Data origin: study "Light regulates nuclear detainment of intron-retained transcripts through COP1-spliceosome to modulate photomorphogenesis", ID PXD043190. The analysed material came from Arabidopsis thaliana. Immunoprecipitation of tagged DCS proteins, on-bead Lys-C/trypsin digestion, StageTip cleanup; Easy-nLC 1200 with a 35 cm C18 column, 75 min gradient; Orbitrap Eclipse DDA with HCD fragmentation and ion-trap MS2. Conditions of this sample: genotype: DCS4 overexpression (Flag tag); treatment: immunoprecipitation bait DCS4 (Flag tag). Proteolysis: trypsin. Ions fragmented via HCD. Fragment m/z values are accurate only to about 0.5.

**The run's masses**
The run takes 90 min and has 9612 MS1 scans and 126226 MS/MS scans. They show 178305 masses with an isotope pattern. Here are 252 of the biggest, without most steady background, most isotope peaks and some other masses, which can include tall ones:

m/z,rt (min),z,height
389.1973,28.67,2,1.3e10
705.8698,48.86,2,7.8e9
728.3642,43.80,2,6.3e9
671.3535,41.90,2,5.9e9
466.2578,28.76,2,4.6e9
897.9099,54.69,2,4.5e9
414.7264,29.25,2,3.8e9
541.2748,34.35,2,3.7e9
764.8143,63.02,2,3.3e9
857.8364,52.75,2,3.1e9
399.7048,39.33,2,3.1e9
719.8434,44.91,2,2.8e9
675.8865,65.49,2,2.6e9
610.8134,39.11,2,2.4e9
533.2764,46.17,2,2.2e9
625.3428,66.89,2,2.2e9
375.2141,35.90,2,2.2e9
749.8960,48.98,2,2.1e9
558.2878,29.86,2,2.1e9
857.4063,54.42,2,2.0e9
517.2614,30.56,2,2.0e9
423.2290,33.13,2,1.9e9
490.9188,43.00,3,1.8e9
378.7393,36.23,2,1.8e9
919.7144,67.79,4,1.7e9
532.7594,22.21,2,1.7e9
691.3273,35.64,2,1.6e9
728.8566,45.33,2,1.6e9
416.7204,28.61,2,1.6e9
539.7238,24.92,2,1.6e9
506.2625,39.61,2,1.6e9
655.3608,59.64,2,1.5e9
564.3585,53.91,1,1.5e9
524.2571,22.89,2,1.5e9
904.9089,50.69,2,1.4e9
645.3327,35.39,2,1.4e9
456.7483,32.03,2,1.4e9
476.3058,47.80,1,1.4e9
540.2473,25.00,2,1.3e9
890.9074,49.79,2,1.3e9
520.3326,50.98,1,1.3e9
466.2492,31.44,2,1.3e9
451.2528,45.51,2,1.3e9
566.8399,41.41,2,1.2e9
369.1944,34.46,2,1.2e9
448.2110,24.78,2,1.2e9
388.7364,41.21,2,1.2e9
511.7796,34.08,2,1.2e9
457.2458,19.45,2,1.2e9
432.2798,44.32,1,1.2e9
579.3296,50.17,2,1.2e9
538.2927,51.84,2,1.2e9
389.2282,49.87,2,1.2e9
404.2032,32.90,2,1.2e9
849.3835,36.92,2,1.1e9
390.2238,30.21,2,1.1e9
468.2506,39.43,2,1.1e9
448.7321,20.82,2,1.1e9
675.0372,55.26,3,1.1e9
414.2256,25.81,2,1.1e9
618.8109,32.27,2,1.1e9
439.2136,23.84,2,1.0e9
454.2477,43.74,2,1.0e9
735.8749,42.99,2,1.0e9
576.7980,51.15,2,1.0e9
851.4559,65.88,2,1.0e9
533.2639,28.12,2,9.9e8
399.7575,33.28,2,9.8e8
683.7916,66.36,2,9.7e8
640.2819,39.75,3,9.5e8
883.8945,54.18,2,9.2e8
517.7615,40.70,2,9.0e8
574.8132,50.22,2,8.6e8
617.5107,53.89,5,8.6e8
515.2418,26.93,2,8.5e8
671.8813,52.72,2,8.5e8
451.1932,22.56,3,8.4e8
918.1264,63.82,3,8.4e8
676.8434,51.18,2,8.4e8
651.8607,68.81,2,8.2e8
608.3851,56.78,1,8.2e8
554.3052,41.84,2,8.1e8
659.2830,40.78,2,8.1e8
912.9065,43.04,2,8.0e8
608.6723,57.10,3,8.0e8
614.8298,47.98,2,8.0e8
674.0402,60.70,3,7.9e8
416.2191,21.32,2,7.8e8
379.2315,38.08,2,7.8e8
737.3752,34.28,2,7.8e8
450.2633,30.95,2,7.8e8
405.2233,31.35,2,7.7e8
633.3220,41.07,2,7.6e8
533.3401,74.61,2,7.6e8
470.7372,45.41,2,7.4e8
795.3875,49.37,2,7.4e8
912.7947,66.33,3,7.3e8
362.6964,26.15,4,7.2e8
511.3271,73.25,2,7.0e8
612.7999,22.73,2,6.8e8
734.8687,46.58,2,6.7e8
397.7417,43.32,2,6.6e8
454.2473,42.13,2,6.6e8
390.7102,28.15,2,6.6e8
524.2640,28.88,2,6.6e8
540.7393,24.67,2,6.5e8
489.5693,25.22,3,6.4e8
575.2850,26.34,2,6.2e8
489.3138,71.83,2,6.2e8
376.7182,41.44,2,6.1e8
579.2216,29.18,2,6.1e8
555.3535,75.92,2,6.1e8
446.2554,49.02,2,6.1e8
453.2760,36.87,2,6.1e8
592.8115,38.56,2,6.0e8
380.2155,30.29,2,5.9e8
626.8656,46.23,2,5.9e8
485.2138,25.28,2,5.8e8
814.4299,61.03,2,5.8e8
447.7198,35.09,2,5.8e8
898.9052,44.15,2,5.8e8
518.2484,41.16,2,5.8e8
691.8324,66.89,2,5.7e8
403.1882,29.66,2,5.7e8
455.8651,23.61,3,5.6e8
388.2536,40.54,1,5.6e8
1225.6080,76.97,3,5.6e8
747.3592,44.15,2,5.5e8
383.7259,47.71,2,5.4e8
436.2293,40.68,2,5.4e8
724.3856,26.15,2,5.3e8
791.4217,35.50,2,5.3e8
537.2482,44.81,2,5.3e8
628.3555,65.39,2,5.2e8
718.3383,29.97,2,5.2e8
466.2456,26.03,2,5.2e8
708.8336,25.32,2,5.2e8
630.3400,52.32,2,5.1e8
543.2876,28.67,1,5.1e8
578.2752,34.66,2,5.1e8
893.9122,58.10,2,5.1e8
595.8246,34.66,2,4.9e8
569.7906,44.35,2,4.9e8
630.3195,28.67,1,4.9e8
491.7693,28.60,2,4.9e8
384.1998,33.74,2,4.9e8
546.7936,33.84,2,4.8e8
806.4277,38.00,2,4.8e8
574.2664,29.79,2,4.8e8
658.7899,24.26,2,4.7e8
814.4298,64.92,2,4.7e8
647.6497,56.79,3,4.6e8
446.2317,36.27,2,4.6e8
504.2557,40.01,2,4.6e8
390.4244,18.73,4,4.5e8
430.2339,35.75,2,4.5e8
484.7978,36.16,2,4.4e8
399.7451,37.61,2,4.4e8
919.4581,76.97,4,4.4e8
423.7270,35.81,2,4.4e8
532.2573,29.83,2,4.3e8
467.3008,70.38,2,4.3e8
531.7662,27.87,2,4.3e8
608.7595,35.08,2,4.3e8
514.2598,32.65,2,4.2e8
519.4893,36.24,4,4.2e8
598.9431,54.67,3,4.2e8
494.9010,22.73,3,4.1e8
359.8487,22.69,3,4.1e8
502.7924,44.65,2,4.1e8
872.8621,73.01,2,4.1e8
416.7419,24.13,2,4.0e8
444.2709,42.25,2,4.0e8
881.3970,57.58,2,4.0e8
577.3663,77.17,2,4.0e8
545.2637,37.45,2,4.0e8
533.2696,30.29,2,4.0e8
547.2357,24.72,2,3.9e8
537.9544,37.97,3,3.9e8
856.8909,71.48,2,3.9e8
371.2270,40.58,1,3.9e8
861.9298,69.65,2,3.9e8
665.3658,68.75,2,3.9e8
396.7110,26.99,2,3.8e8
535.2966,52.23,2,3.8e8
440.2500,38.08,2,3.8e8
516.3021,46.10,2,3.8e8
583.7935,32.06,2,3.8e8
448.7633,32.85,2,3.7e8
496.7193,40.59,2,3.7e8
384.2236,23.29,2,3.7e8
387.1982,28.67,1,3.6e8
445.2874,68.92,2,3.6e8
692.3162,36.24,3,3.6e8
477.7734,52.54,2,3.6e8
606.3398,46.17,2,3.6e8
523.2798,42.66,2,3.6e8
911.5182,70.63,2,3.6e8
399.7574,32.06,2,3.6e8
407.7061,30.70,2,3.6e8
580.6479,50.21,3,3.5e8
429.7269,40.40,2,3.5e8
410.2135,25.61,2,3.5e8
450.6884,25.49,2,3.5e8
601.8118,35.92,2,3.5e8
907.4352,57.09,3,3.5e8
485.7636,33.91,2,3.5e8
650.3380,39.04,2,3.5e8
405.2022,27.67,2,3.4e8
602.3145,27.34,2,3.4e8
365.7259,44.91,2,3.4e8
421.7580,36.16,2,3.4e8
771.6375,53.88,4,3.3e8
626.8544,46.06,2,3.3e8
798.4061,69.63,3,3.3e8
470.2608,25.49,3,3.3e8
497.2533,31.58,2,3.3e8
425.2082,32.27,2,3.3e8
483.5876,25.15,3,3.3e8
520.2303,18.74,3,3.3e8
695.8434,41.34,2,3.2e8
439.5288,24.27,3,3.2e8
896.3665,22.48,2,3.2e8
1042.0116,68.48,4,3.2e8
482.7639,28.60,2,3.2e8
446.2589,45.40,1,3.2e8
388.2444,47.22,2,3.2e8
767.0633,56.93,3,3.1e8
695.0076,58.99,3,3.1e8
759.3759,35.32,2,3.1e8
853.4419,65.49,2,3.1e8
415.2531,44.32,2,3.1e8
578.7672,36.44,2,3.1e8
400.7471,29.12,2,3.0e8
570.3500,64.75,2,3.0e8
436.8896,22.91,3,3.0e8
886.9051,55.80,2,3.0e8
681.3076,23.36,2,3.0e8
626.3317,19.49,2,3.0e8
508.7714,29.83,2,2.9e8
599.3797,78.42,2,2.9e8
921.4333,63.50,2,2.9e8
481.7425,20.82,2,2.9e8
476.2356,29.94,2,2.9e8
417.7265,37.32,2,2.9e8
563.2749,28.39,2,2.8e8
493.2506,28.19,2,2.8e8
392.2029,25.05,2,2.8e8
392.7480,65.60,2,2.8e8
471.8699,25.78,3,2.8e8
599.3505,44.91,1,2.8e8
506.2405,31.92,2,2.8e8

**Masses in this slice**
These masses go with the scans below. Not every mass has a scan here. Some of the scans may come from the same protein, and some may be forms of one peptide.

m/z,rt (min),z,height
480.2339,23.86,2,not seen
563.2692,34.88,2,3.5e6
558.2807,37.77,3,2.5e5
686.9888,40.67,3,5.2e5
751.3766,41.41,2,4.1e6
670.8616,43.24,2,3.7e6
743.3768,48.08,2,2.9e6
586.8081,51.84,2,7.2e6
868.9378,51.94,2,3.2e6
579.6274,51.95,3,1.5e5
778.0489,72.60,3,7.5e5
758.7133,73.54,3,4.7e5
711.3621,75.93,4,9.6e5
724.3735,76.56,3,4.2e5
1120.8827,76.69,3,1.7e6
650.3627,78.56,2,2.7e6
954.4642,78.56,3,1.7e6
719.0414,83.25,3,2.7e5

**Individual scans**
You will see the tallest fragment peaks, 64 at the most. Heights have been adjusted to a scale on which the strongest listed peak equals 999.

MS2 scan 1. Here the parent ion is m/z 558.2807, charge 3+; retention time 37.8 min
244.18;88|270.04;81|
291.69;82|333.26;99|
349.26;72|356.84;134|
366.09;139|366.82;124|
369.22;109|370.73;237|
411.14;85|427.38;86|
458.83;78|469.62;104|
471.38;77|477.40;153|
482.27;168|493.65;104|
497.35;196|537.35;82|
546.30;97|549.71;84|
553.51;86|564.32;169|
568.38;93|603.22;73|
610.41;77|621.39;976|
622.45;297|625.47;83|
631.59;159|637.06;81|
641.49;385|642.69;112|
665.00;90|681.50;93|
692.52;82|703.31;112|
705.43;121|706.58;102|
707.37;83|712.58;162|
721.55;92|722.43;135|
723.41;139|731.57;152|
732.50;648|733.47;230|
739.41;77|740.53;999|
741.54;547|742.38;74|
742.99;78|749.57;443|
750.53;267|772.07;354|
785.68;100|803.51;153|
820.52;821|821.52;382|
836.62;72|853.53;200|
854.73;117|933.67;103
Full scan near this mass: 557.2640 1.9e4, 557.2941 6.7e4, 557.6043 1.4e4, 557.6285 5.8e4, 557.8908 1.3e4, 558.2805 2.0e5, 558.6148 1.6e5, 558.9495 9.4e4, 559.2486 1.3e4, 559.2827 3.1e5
Ion assignments: 333.26 y_2, 477.40 y_4, 564.32 y_5, 621.39 y_6, 749.57 y_7, 820.52 y_8, 411.14 y_8^2, 933.67 y_9, 603.22 y_12^2, 244.18 b_2, 641.49 b_6, 740.53 b_7, 853.53 b_8, 427.38 b_8^2, 732.50 y_7-NH3, 803.51 y_8-NH3, 722.43 b_7-H2O, 723.41 b_7-NH3, 836.62 b_8-NH3, 622.45 y_6 M+1, 642.69 b_6 M+1, 733.47 y_7-NH3 M+1, 741.54 b_7 M+1, 750.53 y_7 M+1, 821.52 y_8 M+1
First choice: NEKPGDVLAQGSGSWK - very strong

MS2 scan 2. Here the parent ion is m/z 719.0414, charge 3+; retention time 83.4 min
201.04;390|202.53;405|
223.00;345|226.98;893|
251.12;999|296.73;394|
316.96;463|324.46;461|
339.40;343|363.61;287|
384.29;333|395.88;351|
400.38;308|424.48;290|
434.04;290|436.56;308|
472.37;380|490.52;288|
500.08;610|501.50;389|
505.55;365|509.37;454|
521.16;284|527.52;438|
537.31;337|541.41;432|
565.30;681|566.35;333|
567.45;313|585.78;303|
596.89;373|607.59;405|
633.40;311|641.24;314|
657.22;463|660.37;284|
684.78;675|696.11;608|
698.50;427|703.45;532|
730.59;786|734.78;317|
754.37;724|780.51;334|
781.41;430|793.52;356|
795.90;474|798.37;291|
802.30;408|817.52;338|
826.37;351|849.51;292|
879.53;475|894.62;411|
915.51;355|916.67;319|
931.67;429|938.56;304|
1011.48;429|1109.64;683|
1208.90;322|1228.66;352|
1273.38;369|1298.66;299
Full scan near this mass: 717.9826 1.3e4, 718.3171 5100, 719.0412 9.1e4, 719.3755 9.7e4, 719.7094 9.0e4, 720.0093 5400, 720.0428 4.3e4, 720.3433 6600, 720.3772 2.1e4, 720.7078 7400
Ion assignments: 251.12 y_2, 633.40 y_6, 730.59 y_7, 915.51 y_10, 201.04 b_2, 798.37 b_8, 1109.64 b_11
First choice: AEVGPETNVLVMGAGPIGLVTM - moderate

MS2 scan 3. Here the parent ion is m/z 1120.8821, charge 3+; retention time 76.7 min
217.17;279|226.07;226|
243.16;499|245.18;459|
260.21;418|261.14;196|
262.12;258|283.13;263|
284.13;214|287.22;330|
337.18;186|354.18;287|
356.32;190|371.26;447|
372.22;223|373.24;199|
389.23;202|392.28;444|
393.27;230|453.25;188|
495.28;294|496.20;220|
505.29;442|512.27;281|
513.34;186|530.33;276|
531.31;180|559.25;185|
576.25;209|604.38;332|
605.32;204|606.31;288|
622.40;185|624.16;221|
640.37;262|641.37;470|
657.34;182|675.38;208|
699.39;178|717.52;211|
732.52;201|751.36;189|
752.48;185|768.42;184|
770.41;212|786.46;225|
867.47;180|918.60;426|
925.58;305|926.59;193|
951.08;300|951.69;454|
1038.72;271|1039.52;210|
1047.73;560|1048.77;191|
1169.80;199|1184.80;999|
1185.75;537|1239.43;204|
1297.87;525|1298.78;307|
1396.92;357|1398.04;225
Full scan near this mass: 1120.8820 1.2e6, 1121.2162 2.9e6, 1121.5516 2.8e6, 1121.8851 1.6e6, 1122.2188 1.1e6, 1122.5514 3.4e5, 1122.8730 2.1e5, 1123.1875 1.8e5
Ion assignments: 389.23 y_3, 732.52 y_6, 918.60 y_8, 1047.73 y_9, 1184.80 y_10, 1297.87 y_11, 1396.92 y_12, 951.08 y_16^2, 530.33 b_5, 786.46 b_7, 640.37 b_6-H2O, 641.37 b_6-NH3, 768.42 b_7-H2O, 867.47 b_8-H2O, 260.21 y_2 or a_3, 1048.77 y_9 M+1, 1185.75 y_10 M+1, 1298.78 y_11 M+1, 1398.04 y_12 M+1
First choice: ETGQNQQVQNFGEPFFLVIHEGETLEEIK - strong

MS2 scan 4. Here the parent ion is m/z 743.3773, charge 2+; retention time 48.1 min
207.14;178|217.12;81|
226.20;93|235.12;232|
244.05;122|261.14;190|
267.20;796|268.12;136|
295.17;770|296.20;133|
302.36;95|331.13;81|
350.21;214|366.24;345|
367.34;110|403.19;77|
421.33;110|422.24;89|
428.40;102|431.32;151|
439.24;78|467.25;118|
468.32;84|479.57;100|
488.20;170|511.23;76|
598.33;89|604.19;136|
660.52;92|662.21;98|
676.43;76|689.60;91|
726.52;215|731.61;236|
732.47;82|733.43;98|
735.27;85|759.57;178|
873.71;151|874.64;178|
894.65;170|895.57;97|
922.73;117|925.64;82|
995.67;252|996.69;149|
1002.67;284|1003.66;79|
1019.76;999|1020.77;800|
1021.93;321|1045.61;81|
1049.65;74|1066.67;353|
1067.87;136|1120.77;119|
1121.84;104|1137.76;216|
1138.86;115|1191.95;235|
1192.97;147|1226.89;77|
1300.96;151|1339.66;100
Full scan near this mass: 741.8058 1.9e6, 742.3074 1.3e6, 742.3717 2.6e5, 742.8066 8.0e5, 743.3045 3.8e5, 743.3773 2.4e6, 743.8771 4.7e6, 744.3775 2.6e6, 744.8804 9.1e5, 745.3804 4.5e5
Ion assignments: 261.14 y_2, 726.52 y_7, 922.73 y_9, 1019.76 y_10, 1120.77 y_11, 1191.95 y_12, 295.17 b_2, 366.24 b_3, 467.25 b_4, 1339.66 b_13, 428.40 y_4-NH3, 1002.67 y_10-NH3, 267.20 a_2, 439.24 a_4, 367.34 b_3 M+1, 1003.66 y_10-NH3 M+1, 1020.77 y_10 M+1, 1121.84 y_11 M+1, 1192.97 y_12 M+1
First choice: FFATPPVHGSLANQ - very strong

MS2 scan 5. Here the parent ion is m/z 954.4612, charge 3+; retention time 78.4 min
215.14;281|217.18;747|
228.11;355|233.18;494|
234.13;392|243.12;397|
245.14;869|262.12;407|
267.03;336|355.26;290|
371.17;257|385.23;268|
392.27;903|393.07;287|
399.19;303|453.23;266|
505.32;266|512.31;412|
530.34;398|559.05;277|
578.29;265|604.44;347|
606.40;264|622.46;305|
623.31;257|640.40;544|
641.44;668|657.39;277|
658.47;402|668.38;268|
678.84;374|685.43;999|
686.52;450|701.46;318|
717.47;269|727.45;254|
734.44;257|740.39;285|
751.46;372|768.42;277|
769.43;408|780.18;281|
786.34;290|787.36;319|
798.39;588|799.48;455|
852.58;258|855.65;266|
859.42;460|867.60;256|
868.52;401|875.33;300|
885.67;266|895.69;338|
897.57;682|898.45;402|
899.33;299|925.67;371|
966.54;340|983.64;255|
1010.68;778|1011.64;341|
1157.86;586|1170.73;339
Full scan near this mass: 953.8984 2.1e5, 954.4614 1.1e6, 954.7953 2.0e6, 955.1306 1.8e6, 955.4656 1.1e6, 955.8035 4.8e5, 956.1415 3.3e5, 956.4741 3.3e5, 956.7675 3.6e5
Compared with scan 3, this peptide measures about 499.26 Da lighter. The peaks in common include that scan's b_5 and b_7. Shifted by that mass, divided by the ion's charge: scan 3's y_6 to 233.18 (y_2 here), y_10 to 685.43 (y_6 here), y_11 to 798.39 (y_7 here), y_12 to 897.57 (y_8 here), y_16^2 to 701.46 (y_12^2 here).
Ion assignments: 233.18 y_2, 685.43 y_6, 798.39 y_7, 897.57 y_8, 1010.68 y_9, 701.46 y_12^2, 530.34 b_5, 658.47 b_6, 786.34 b_7, 215.14 y_2-H2O, 512.31 b_5-H2O, 640.40 b_6-H2O, 768.42 b_7-H2O, 657.39 b_12-H2O^2, 1157.86 b_20^2 or y_10, 686.52 y_6 M+1, 898.45 y_8 M+1, 1011.64 y_9 M+1
First choice: ETGQNQQVQNFGEPFFLVIHEGETL - very strong

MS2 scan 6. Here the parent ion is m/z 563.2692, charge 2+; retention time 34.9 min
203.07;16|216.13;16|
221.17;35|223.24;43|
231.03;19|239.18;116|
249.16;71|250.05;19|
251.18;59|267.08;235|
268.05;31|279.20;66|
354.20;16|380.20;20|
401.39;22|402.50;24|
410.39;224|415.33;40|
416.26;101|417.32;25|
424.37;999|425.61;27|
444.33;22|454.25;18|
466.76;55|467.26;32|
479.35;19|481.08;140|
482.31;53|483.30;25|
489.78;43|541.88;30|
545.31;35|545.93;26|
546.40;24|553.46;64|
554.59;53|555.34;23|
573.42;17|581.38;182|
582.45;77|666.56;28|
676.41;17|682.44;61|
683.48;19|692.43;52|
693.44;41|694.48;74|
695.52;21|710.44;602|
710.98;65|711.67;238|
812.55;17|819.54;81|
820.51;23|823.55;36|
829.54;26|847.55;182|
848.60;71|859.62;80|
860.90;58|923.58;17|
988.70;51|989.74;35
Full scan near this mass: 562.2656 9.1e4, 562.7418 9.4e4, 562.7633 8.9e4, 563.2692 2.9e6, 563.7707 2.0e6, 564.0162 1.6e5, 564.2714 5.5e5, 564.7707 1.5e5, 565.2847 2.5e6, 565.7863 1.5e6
Ion assignments: 279.20 y_2, 416.26 y_3, 545.31 y_4, 859.62 y_7, 988.70 y_8, 267.08 b_2, 581.38 b_5, 710.44 b_6, 847.55 b_7, 424.37 b_7^2, 481.08 b_8^2, 249.16 b_2-H2O, 692.43 b_6-H2O, 829.54 b_7-H2O, 239.18 a_2, 682.44 a_6, 819.54 a_7, 417.32 y_3 M+1, 582.45 b_5 M+1, 848.60 b_7 M+1, 989.74 y_8 M+1
First choice: HESQVEHIF - very strong

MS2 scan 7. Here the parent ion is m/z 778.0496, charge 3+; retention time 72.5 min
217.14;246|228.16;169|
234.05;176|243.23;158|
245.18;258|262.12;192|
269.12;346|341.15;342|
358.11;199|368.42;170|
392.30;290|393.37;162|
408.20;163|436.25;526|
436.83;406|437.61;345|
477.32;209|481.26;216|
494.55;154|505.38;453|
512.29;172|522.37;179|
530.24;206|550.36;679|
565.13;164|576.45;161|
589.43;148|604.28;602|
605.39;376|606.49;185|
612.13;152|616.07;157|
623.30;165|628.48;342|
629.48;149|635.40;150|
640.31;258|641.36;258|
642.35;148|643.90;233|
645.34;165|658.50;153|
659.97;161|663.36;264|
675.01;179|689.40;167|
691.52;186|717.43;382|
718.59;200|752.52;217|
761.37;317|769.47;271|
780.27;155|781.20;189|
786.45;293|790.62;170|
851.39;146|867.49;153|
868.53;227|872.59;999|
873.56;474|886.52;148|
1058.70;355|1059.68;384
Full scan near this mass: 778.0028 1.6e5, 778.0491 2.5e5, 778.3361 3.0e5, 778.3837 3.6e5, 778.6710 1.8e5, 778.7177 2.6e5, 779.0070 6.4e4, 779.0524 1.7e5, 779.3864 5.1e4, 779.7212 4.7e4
Compared with scan 5, the neutral mass is about 529.23 Da lighter. The peaks in common include scan 5's b_5 and b_7. Moved by the same mass, divided by the ion's charge: scan 5's y_7 to 269.12 (y_2 here), y_8 to 368.42 (y_3 here), y_9 to 481.26 (y_4 here), y_12^2 to 436.83 (y_7^2 here).
Ion assignments: 269.12 y_2, 368.42 y_3, 481.26 y_4, 628.48 y_5, 872.59 y_7, 436.83 y_7^2, 1058.70 y_9, 530.24 b_5, 786.45 b_7, 512.29 b_5-H2O, 640.31 b_6-H2O, 641.36 b_6-NH3, 867.49 b_8-H2O, 629.48 y_5 M+1, 873.56 y_7 M+1
First choice: ETGQNQQVQNFGEPFFLVIH - very strong

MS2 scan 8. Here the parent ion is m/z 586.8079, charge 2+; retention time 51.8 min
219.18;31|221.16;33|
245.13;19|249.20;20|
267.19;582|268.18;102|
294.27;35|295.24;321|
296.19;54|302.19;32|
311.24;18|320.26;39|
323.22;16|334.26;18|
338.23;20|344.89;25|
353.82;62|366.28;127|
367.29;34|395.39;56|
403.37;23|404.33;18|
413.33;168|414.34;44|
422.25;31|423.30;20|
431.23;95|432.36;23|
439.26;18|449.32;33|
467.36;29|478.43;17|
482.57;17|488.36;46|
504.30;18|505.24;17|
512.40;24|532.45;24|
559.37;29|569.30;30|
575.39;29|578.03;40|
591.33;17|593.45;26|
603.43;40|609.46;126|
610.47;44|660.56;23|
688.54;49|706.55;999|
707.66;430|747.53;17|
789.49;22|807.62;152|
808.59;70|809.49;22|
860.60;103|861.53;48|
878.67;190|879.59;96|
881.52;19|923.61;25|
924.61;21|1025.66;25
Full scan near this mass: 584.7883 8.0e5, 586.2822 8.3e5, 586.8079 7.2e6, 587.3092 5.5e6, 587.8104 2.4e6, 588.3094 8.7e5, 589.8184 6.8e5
Compared with scan 4, the neutral mass is about 313.14 Da lighter. Recurring here: scan 4's b_2, b_3 and b_4. Moved by the same mass: that scan's y_7 to 413.33 (y_4 here), y_9 to 609.46 (y_6 here), y_10 to 706.55 (y_7 here), y_11 to 807.62 (y_8 here), y_12 to 878.67 (y_9 here).
Ion assignments: 219.18 y_2, 413.33 y_4, 512.40 y_5, 609.46 y_6, 706.55 y_7, 353.82 y_7^2, 807.62 y_8, 878.67 y_9, 1025.66 y_10, 295.24 b_2, 366.28 b_3, 467.36 b_4, 688.54 y_7-H2O, 789.49 y_8-H2O, 860.60 y_9-H2O, 449.32 b_4-H2O, 267.19 a_2, 578.03 p-H2O^2, 367.29 b_3 M+1, 414.34 y_4 M+1, 610.47 y_6 M+1, 707.66 y_7 M+1, 808.59 y_8 M+1, 861.53 y_9-H2O M+1
First choice: FFATPPVHGSL - very strong

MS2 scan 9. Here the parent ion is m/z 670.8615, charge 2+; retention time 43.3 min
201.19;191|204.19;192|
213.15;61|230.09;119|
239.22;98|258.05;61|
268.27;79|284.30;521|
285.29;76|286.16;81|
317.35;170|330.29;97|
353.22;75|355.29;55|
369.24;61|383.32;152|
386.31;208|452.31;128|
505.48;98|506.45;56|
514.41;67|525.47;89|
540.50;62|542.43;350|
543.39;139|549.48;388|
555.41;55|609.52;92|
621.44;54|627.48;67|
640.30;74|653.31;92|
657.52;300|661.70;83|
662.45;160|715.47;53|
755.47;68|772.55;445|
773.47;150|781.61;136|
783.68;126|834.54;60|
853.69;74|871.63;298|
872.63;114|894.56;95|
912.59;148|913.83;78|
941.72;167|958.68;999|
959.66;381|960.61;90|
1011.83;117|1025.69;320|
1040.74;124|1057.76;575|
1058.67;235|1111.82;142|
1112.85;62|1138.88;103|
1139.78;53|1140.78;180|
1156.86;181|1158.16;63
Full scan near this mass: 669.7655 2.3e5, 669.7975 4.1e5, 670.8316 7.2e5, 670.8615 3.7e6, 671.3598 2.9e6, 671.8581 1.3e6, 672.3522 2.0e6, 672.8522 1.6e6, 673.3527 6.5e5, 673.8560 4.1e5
Ion assignments: 230.09 y_2, 386.31 y_3, 542.43 y_5, 657.52 y_6, 772.55 y_7, 871.63 y_8, 958.68 y_9, 1057.76 y_10, 1156.86 y_11, 284.30 b_3, 383.32 b_4, 1111.82 b_11, 213.15 y_2-NH3, 369.24 y_3-NH3, 525.47 y_5-NH3, 755.47 y_7-NH3, 853.69 y_8-H2O, 1040.74 y_10-NH3, 452.31 b_5-H2O, 781.61 b_8-H2O, 543.39 y_5 M+1, 773.47 y_7 M+1, 872.63 y_8 M+1, 959.66 y_9 M+1, 1058.67 y_10 M+1, 1112.85 b_11 M+1
First choice: AIVVSVDDGVRPN - very strong

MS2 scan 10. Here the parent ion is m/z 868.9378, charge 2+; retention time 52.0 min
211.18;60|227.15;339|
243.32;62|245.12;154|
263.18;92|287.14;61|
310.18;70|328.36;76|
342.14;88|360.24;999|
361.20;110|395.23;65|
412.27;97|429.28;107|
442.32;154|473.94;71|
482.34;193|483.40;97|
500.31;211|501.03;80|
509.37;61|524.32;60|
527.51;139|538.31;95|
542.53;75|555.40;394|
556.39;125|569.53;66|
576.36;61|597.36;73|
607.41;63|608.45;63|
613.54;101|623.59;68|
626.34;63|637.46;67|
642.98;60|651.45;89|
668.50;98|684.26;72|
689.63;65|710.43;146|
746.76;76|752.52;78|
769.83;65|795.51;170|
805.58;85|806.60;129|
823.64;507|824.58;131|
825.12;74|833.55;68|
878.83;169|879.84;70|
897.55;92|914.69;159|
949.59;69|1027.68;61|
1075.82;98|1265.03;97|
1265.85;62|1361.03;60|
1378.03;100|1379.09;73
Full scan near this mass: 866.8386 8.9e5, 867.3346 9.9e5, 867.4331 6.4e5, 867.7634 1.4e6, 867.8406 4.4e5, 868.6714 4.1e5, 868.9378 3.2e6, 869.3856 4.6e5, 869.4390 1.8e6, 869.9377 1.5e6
Ion assignments: 263.18 y_2, 360.24 y_3, 914.69 y_8, 1027.68 y_9, 429.28 b_4, 500.31 b_5, 597.36 b_6, 710.43 b_7, 823.64 b_8, 1378.03 b_13, 245.12 y_2-H2O, 342.14 y_3-H2O, 897.55 y_8-NH3, 412.27 b_4-NH3, 482.34 b_5-H2O, 805.58 b_8-H2O, 806.60 b_8-NH3, 1361.03 b_13-NH3, 795.51 a_8, 361.20 y_3 M+1, 824.58 b_8 M+1, 1379.09 b_13 M+1
First choice: DANKAPILPTENLPED - very strong

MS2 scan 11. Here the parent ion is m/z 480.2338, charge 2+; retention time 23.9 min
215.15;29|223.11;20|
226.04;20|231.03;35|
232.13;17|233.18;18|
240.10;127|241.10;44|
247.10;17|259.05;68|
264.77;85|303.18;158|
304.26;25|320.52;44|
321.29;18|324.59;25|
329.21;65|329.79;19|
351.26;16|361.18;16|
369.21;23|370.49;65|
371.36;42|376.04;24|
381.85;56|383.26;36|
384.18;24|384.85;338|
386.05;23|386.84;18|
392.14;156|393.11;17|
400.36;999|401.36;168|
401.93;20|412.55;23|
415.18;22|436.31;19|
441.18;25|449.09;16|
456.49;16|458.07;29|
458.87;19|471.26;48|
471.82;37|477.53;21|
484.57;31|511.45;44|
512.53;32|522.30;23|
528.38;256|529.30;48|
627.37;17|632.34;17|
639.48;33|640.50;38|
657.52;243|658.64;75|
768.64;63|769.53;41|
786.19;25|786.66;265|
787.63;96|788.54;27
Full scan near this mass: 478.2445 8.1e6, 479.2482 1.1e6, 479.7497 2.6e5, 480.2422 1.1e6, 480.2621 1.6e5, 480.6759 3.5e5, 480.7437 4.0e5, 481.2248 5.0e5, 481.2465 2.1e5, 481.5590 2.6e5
Ion assignments: 400.36 y_4, 528.38 y_5, 264.77 y_5^2, 657.52 y_6, 786.66 y_7, 511.45 y_5-NH3, 303.18 b_2 or y_3, 401.36 y_4 M+1, 529.30 y_5 M+1, 658.64 y_6 M+1, 787.63 y_7 M+1
First choice: (+42.01)-MEEKPAGR - very strong

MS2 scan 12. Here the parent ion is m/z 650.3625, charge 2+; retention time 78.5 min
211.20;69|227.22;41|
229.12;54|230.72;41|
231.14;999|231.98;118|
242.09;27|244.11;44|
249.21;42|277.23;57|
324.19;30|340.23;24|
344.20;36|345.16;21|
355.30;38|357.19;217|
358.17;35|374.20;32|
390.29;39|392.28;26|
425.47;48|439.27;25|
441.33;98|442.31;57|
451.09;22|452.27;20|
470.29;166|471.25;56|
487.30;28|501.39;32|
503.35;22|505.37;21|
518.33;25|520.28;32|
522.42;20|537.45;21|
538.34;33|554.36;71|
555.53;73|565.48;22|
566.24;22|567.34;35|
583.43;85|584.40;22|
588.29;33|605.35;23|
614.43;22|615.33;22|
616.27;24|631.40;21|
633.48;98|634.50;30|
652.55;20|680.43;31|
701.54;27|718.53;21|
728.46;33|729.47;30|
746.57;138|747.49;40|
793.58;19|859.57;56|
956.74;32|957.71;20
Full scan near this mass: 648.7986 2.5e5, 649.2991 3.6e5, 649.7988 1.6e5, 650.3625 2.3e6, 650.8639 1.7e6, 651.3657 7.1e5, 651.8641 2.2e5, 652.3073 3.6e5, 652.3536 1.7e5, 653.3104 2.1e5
Ion assignments: 231.14 y_2, 344.20 y_3, 441.33 y_4, 554.36 y_5, 229.12 b_2, 357.19 b_3, 470.29 b_4, 583.43 b_5, 746.57 b_6, 859.57 b_7, 211.20 b_2-H2O, 340.23 b_3-NH3, 728.46 b_6-H2O, 358.17 b_3 M+1, 471.25 b_4 M+1, 584.40 b_5 M+1, 747.49 b_6 M+1
First choice: LDQLIYIPLPD - very strong

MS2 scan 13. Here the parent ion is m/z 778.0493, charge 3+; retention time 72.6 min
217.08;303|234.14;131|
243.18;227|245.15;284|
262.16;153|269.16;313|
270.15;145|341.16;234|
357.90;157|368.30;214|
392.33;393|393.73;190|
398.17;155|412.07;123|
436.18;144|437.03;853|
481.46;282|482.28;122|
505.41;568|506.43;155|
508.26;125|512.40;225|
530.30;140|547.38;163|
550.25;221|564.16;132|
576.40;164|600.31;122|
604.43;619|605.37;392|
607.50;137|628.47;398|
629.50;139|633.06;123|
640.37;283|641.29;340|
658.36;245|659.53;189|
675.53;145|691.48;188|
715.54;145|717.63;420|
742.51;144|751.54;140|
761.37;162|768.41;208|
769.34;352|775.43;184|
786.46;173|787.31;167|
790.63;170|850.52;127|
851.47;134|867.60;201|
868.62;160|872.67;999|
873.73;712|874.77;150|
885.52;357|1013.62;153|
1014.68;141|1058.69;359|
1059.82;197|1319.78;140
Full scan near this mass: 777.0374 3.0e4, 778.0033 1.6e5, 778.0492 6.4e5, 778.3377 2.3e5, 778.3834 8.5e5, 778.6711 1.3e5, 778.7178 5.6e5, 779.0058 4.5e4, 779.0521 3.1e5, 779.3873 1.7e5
Same precursor as scan 7 and at about the same time. Recurring here: scan 7's b_7, y_2, y_3, y_4, y_5, y_7, y_7^2 and y_9.
Ion assignments: 269.16 y_2, 368.30 y_3, 481.46 y_4, 628.47 y_5, 775.43 y_6, 872.67 y_7, 437.03 y_7^2, 1058.69 y_9, 1319.78 y_11, 530.30 b_5, 658.36 b_6, 786.46 b_7, 885.52 b_8, 1013.62 b_9, 715.54 y_12-H2O^2, 398.17 b_4-H2O, 512.40 b_5-H2O, 640.37 b_6-H2O, 768.41 b_7-H2O, 482.28 y_4 M+1, 629.50 y_5 M+1, 873.73 y_7 M+1, 1059.82 y_9 M+1
First choice: ETGQNQQVQNFGEPFFLVIH - very strong

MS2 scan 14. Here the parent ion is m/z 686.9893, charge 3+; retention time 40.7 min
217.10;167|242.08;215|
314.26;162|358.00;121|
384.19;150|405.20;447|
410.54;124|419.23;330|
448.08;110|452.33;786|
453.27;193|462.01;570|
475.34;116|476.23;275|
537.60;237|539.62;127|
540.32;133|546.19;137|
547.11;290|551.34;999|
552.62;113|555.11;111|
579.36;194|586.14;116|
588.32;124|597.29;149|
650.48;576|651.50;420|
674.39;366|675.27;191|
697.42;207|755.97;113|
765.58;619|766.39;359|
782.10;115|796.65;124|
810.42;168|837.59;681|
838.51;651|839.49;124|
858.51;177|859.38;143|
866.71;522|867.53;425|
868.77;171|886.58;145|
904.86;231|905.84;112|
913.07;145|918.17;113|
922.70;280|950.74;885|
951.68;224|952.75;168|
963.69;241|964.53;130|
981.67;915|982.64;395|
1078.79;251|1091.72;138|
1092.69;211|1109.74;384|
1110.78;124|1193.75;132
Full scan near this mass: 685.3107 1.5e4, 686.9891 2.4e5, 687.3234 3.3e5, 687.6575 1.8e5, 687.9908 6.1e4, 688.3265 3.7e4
Ion assignments: 452.33 y_3, 551.34 y_4, 650.48 y_5, 765.58 y_6, 866.71 y_7, 981.67 y_8, 1109.74 y_9, 913.07 y_15^2, 674.39 b_6, 837.59 b_7, 419.23 b_7^2, 950.74 b_8, 1078.79 b_9, 1193.75 b_10, 453.27 y_3 M+1, 675.27 b_6 M+1, 766.39 y_6 M+1, 951.68 b_8 M+1, 982.64 y_8 M+1, 1110.78 y_9 M+1
First choice: SM(+15.99)GRPEYLQDTDVVYNR - very strong

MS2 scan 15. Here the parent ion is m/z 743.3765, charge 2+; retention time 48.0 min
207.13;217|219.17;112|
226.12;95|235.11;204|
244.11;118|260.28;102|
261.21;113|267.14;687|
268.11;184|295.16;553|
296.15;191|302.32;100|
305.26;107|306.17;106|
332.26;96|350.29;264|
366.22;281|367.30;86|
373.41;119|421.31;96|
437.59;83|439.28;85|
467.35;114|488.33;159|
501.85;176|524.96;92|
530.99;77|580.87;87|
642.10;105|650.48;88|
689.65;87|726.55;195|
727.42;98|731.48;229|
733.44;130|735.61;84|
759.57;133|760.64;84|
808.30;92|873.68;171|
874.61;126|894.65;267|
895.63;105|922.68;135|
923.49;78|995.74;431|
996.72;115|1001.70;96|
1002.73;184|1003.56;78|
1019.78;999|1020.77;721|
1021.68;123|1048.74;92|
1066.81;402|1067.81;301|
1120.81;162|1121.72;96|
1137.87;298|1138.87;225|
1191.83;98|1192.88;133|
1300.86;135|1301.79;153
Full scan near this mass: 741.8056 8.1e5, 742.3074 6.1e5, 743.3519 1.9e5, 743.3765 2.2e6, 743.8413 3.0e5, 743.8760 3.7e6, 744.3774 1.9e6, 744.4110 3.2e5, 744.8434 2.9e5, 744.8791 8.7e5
Same precursor as scan 4 and at about the same time. Recurring here: that scan's b_3, b_4, y_2, y_7, y_9, y_10, y_11 and y_12.
Ion assignments: 261.21 y_2, 332.26 y_3, 726.55 y_7, 922.68 y_9, 1019.78 y_10, 1120.81 y_11, 1191.83 y_12, 295.16 b_2, 366.22 b_3, 467.35 b_4, 1001.70 y_10-H2O, 1002.73 y_10-NH3, 267.14 a_2, 439.28 a_4, 367.30 b_3 M+1, 727.42 y_7 M+1, 923.49 y_9 M+1, 1003.56 y_10-NH3 M+1, 1020.77 y_10 M+1, 1121.72 y_11 M+1
First choice: FFATPPVHGSLANQ - very strong

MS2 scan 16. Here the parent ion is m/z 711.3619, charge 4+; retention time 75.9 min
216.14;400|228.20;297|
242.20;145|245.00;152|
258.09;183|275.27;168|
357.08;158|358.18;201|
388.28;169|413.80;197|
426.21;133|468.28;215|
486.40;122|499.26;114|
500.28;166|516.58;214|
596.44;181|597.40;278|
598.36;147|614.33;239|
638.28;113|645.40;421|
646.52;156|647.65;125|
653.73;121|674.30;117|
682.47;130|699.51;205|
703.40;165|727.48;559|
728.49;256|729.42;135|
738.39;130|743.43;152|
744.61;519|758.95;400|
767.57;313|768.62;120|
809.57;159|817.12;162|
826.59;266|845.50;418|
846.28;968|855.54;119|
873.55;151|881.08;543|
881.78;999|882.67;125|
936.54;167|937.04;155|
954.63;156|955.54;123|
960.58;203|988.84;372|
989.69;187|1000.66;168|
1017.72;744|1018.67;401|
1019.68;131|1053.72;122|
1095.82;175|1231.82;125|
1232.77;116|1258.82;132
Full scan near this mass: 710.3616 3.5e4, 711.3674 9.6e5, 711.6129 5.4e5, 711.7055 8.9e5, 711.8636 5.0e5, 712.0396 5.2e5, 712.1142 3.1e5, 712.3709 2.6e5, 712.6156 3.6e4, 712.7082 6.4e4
Ion assignments: 275.27 y_2, 388.28 y_3, 516.58 y_4, 645.40 y_5, 744.61 y_6, 873.55 y_7, 960.58 y_8, 1017.72 y_9, 1231.82 y_11, 242.20 b_2, 614.33 b_6, 727.48 b_7, 826.59 b_8, 954.63 b_9, 1053.72 b_10, 468.28 b_5-NH3, 596.44 b_6-H2O, 597.40 b_6-NH3, 809.57 b_8-NH3, 699.51 a_7, 646.52 y_5 M+1, 728.49 b_7 M+1, 1018.67 y_9 M+1, 1232.77 y_11 M+1
First choice: QLGADEIVQVTTNLEDVGSEVEQIQK - very strong

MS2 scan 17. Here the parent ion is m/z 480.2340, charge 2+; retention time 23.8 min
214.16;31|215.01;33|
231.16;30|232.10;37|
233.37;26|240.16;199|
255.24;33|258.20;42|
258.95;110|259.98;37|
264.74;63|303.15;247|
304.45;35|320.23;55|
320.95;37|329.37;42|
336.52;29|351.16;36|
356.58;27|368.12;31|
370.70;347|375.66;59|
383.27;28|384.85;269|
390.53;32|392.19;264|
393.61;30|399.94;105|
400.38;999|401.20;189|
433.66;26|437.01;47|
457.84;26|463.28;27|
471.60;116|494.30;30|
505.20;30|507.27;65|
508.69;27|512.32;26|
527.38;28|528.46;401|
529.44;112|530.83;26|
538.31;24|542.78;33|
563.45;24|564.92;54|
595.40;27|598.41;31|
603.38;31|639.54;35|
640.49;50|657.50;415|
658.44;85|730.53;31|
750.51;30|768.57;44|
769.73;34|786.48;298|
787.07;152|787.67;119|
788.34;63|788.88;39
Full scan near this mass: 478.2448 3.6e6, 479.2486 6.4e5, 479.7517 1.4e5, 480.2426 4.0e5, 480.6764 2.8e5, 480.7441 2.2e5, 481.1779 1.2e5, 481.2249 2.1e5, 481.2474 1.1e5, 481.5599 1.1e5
The same precursor as scan 11 and at about the same time. Recurring here: that scan's y_4, y_5, y_6 and y_7.
Ion assignments: 232.10 y_2, 400.38 y_4, 528.46 y_5, 657.50 y_6, 786.48 y_7, 383.27 y_4-NH3, 303.15 b_2 or y_3, 471.60 p-H2O^2, 401.20 y_4 M+1, 529.44 y_5 M+1, 658.44 y_6 M+1
First choice: (+42.01)-MEEKPAGR - very strong

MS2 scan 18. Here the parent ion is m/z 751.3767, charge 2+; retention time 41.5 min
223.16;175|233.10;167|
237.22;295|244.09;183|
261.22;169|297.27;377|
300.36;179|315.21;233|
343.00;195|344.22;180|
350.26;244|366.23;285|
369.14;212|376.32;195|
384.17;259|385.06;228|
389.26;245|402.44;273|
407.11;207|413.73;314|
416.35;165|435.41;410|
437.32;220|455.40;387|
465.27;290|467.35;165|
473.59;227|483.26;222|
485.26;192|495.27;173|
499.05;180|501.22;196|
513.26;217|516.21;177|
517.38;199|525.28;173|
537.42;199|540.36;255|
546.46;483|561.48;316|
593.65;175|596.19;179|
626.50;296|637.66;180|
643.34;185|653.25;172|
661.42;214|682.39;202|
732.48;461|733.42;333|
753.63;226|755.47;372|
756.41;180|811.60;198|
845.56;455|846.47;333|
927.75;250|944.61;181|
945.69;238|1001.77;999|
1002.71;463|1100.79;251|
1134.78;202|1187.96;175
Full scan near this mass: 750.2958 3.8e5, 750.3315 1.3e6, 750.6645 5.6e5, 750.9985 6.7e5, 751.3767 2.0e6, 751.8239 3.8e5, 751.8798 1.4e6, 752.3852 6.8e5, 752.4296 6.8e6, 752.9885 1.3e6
Ion assignments: 261.22 y_2, 376.32 y_3, 546.46 y_5, 661.42 y_6, 732.48 y_7, 845.56 y_8, 944.61 y_9, 1001.77 y_10, 1100.79 y_11, 315.21 b_3, 402.44 b_4, 297.27 b_3-H2O, 540.36 b_6-H2O, 753.63 b_8-NH3, 1002.71 y_10 M+1
First choice: EGQSVGVIADGIDKN - very strong

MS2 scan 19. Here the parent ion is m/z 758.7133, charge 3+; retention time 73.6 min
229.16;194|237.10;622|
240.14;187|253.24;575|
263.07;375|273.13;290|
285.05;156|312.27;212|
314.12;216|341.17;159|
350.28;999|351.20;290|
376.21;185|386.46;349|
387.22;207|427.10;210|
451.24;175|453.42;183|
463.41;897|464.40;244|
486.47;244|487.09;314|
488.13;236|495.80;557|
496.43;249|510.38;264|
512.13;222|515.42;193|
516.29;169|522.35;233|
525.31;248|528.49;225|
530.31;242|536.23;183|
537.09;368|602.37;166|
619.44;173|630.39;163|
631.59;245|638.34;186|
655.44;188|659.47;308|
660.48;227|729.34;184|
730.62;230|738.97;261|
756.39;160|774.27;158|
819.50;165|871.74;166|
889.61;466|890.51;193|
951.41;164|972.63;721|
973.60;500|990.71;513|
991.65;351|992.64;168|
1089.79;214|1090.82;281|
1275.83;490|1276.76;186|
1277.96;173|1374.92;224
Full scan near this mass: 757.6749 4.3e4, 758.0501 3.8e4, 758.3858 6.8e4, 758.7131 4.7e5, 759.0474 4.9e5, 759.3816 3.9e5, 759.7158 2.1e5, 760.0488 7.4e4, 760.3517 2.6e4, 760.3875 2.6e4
Ion assignments: 253.24 y_2, 515.42 y_4, 237.10 b_2, 350.28 b_3, 463.41 b_4, 659.47 b_6, 889.61 b_8, 990.71 b_9, 495.80 b_9^2, 1089.79 b_10, 1275.83 b_12, 638.34 b_12^2, 1374.92 b_13, 972.63 b_9-H2O, 871.74 b_17-H2O^2, 351.20 b_3 M+1, 464.40 b_4 M+1, 890.51 b_8 M+1, 973.60 b_9-H2O M+1, 991.65 b_9 M+1, 1276.76 b_12 M+1
First choice: VHILPVDDTVEGVTGNLFDAY - very strong

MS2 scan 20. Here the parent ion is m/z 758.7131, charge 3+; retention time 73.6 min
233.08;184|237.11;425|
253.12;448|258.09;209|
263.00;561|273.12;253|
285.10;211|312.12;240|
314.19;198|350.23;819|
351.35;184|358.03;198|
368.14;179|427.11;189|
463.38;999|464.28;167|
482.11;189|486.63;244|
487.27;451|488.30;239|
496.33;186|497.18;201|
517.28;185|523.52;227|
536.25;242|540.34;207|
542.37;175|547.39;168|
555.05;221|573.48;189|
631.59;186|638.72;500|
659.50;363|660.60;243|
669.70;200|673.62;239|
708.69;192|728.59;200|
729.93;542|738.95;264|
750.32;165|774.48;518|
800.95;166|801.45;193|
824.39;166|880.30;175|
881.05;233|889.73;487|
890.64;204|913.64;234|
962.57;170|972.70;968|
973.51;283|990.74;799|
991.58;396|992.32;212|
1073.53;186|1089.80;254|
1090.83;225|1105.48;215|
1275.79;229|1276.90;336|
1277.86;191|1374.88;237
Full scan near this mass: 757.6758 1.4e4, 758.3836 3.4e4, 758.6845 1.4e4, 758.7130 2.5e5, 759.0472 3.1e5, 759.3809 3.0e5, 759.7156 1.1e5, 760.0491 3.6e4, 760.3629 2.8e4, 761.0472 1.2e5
The same precursor as scan 19 and at about the same time. Shared peaks include that scan's b_6, b_8, b_9, b_10, b_12, b_12^2, b_13 and y_2.
Ion assignments: 253.12 y_2, 368.14 y_3, 237.11 b_2, 350.23 b_3, 463.38 b_4, 659.50 b_6, 774.48 b_7, 889.73 b_8, 990.74 b_9, 1089.80 b_10, 1275.79 b_12, 638.72 b_12^2, 1374.88 b_13, 824.39 b_16^2, 497.18 y_4-H2O, 542.37 b_5-H2O, 962.57 a_9, 351.35 b_3 M+1, 464.28 b_4 M+1, 890.64 b_8 M+1, 991.58 b_9 M+1
First choice: VHILPVDDTVEGVTGNLFDAY - very strong

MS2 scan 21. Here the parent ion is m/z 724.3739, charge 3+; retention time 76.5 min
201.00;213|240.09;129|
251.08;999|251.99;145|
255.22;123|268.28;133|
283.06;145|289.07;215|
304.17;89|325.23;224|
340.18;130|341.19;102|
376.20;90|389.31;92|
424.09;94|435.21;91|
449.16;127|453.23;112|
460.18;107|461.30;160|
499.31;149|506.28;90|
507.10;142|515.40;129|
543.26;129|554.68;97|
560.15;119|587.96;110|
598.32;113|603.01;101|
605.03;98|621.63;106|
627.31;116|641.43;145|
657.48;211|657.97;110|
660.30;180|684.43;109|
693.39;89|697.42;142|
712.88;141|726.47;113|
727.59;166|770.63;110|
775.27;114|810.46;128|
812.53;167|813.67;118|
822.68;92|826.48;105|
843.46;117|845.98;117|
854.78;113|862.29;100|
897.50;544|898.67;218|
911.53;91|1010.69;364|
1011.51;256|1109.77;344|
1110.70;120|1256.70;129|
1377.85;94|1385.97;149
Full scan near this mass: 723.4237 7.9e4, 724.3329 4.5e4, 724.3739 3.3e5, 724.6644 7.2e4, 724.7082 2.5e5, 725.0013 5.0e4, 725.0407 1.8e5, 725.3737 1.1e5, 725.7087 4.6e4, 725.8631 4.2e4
Ion assignments: 251.08 y_2, 201.00 b_2, 684.43 b_7, 897.50 b_9, 1010.69 b_10, 1109.77 b_11, 1256.70 b_12, 657.48 b_13^2, 826.48 b_17^2, 911.53 b_19^2, 898.67 b_9 M+1, 1011.51 b_10 M+1, 1110.70 b_11 M+1
First choice: AEVGPETNVLVM(+15.99)GAGPIGLVTM - strong

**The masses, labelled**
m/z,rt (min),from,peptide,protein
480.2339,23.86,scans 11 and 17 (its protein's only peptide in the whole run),(+42.01)-MEEKPAGR,UGT76E11 (rests on one peptide)
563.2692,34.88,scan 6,HESQVEHIF,RPN2
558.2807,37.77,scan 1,NEKPGDVLAQGSGSWK,PAH2
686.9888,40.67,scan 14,SM(+15.99)GRPEYLQDTDVVYNR,UBP12
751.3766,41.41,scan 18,EGQSVGVIADGIDKN,LFNR2
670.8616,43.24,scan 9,AIVVSVDDGVRPN,KAT5
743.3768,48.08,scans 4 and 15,FFATPPVHGSLANQ,SDH
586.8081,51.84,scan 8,FFATPPVHGSL,SDH
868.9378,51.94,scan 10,DANKAPILPTENLPED,RD19A
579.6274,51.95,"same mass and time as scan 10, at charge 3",DANKAPILPTENLPED,RD19A
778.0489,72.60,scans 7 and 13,ETGQNQQVQNFGEPFFLVIH,UBP12
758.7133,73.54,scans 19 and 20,VHILPVDDTVEGVTGNLFDAY,CDC48A (or a close relative)
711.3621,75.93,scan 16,QLGADEIVQVTTNLEDVGSEVEQIQK,SDH
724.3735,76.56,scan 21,AEVGPETNVLVM(+15.99)GAGPIGLVTM,SDH
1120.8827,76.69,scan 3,ETGQNQQVQNFGEPFFLVIHEGETLEEIK,UBP12
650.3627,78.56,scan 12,LDQLIYIPLPD,CDC48A (or a close relative)
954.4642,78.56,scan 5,ETGQNQQVQNFGEPFFLVIHEGETL,UBP12
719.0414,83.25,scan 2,AEVGPETNVLVMGAGPIGLVTM (uncertain),"SDH, if the peptide is right"

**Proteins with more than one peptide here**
- Scans 3, 5, 7, 13 and 14: 4 peptides of Ubiquitin C-terminal hydrolase 12 (UBP12, Q9FPT1). These scans cover residues 1005-1033 and 1056-1072 of its 1116 residues.
- Scans 4, 8, 15, 16 and 21: 4 peptides of Sorbitol dehydrogenase (SDH, Q9FJ95). These scans cover residues 128-141, 177-198 and 224-249 of its 364 residues. Scan 2 may belong here too.
- Scans 12, 19 and 20: 2 peptides of Cell division control protein 48 homolog A (CDC48A, P54609). These scans cover residues 118-138 and 643-653 of its 809 residues. Each could also come from a close relative.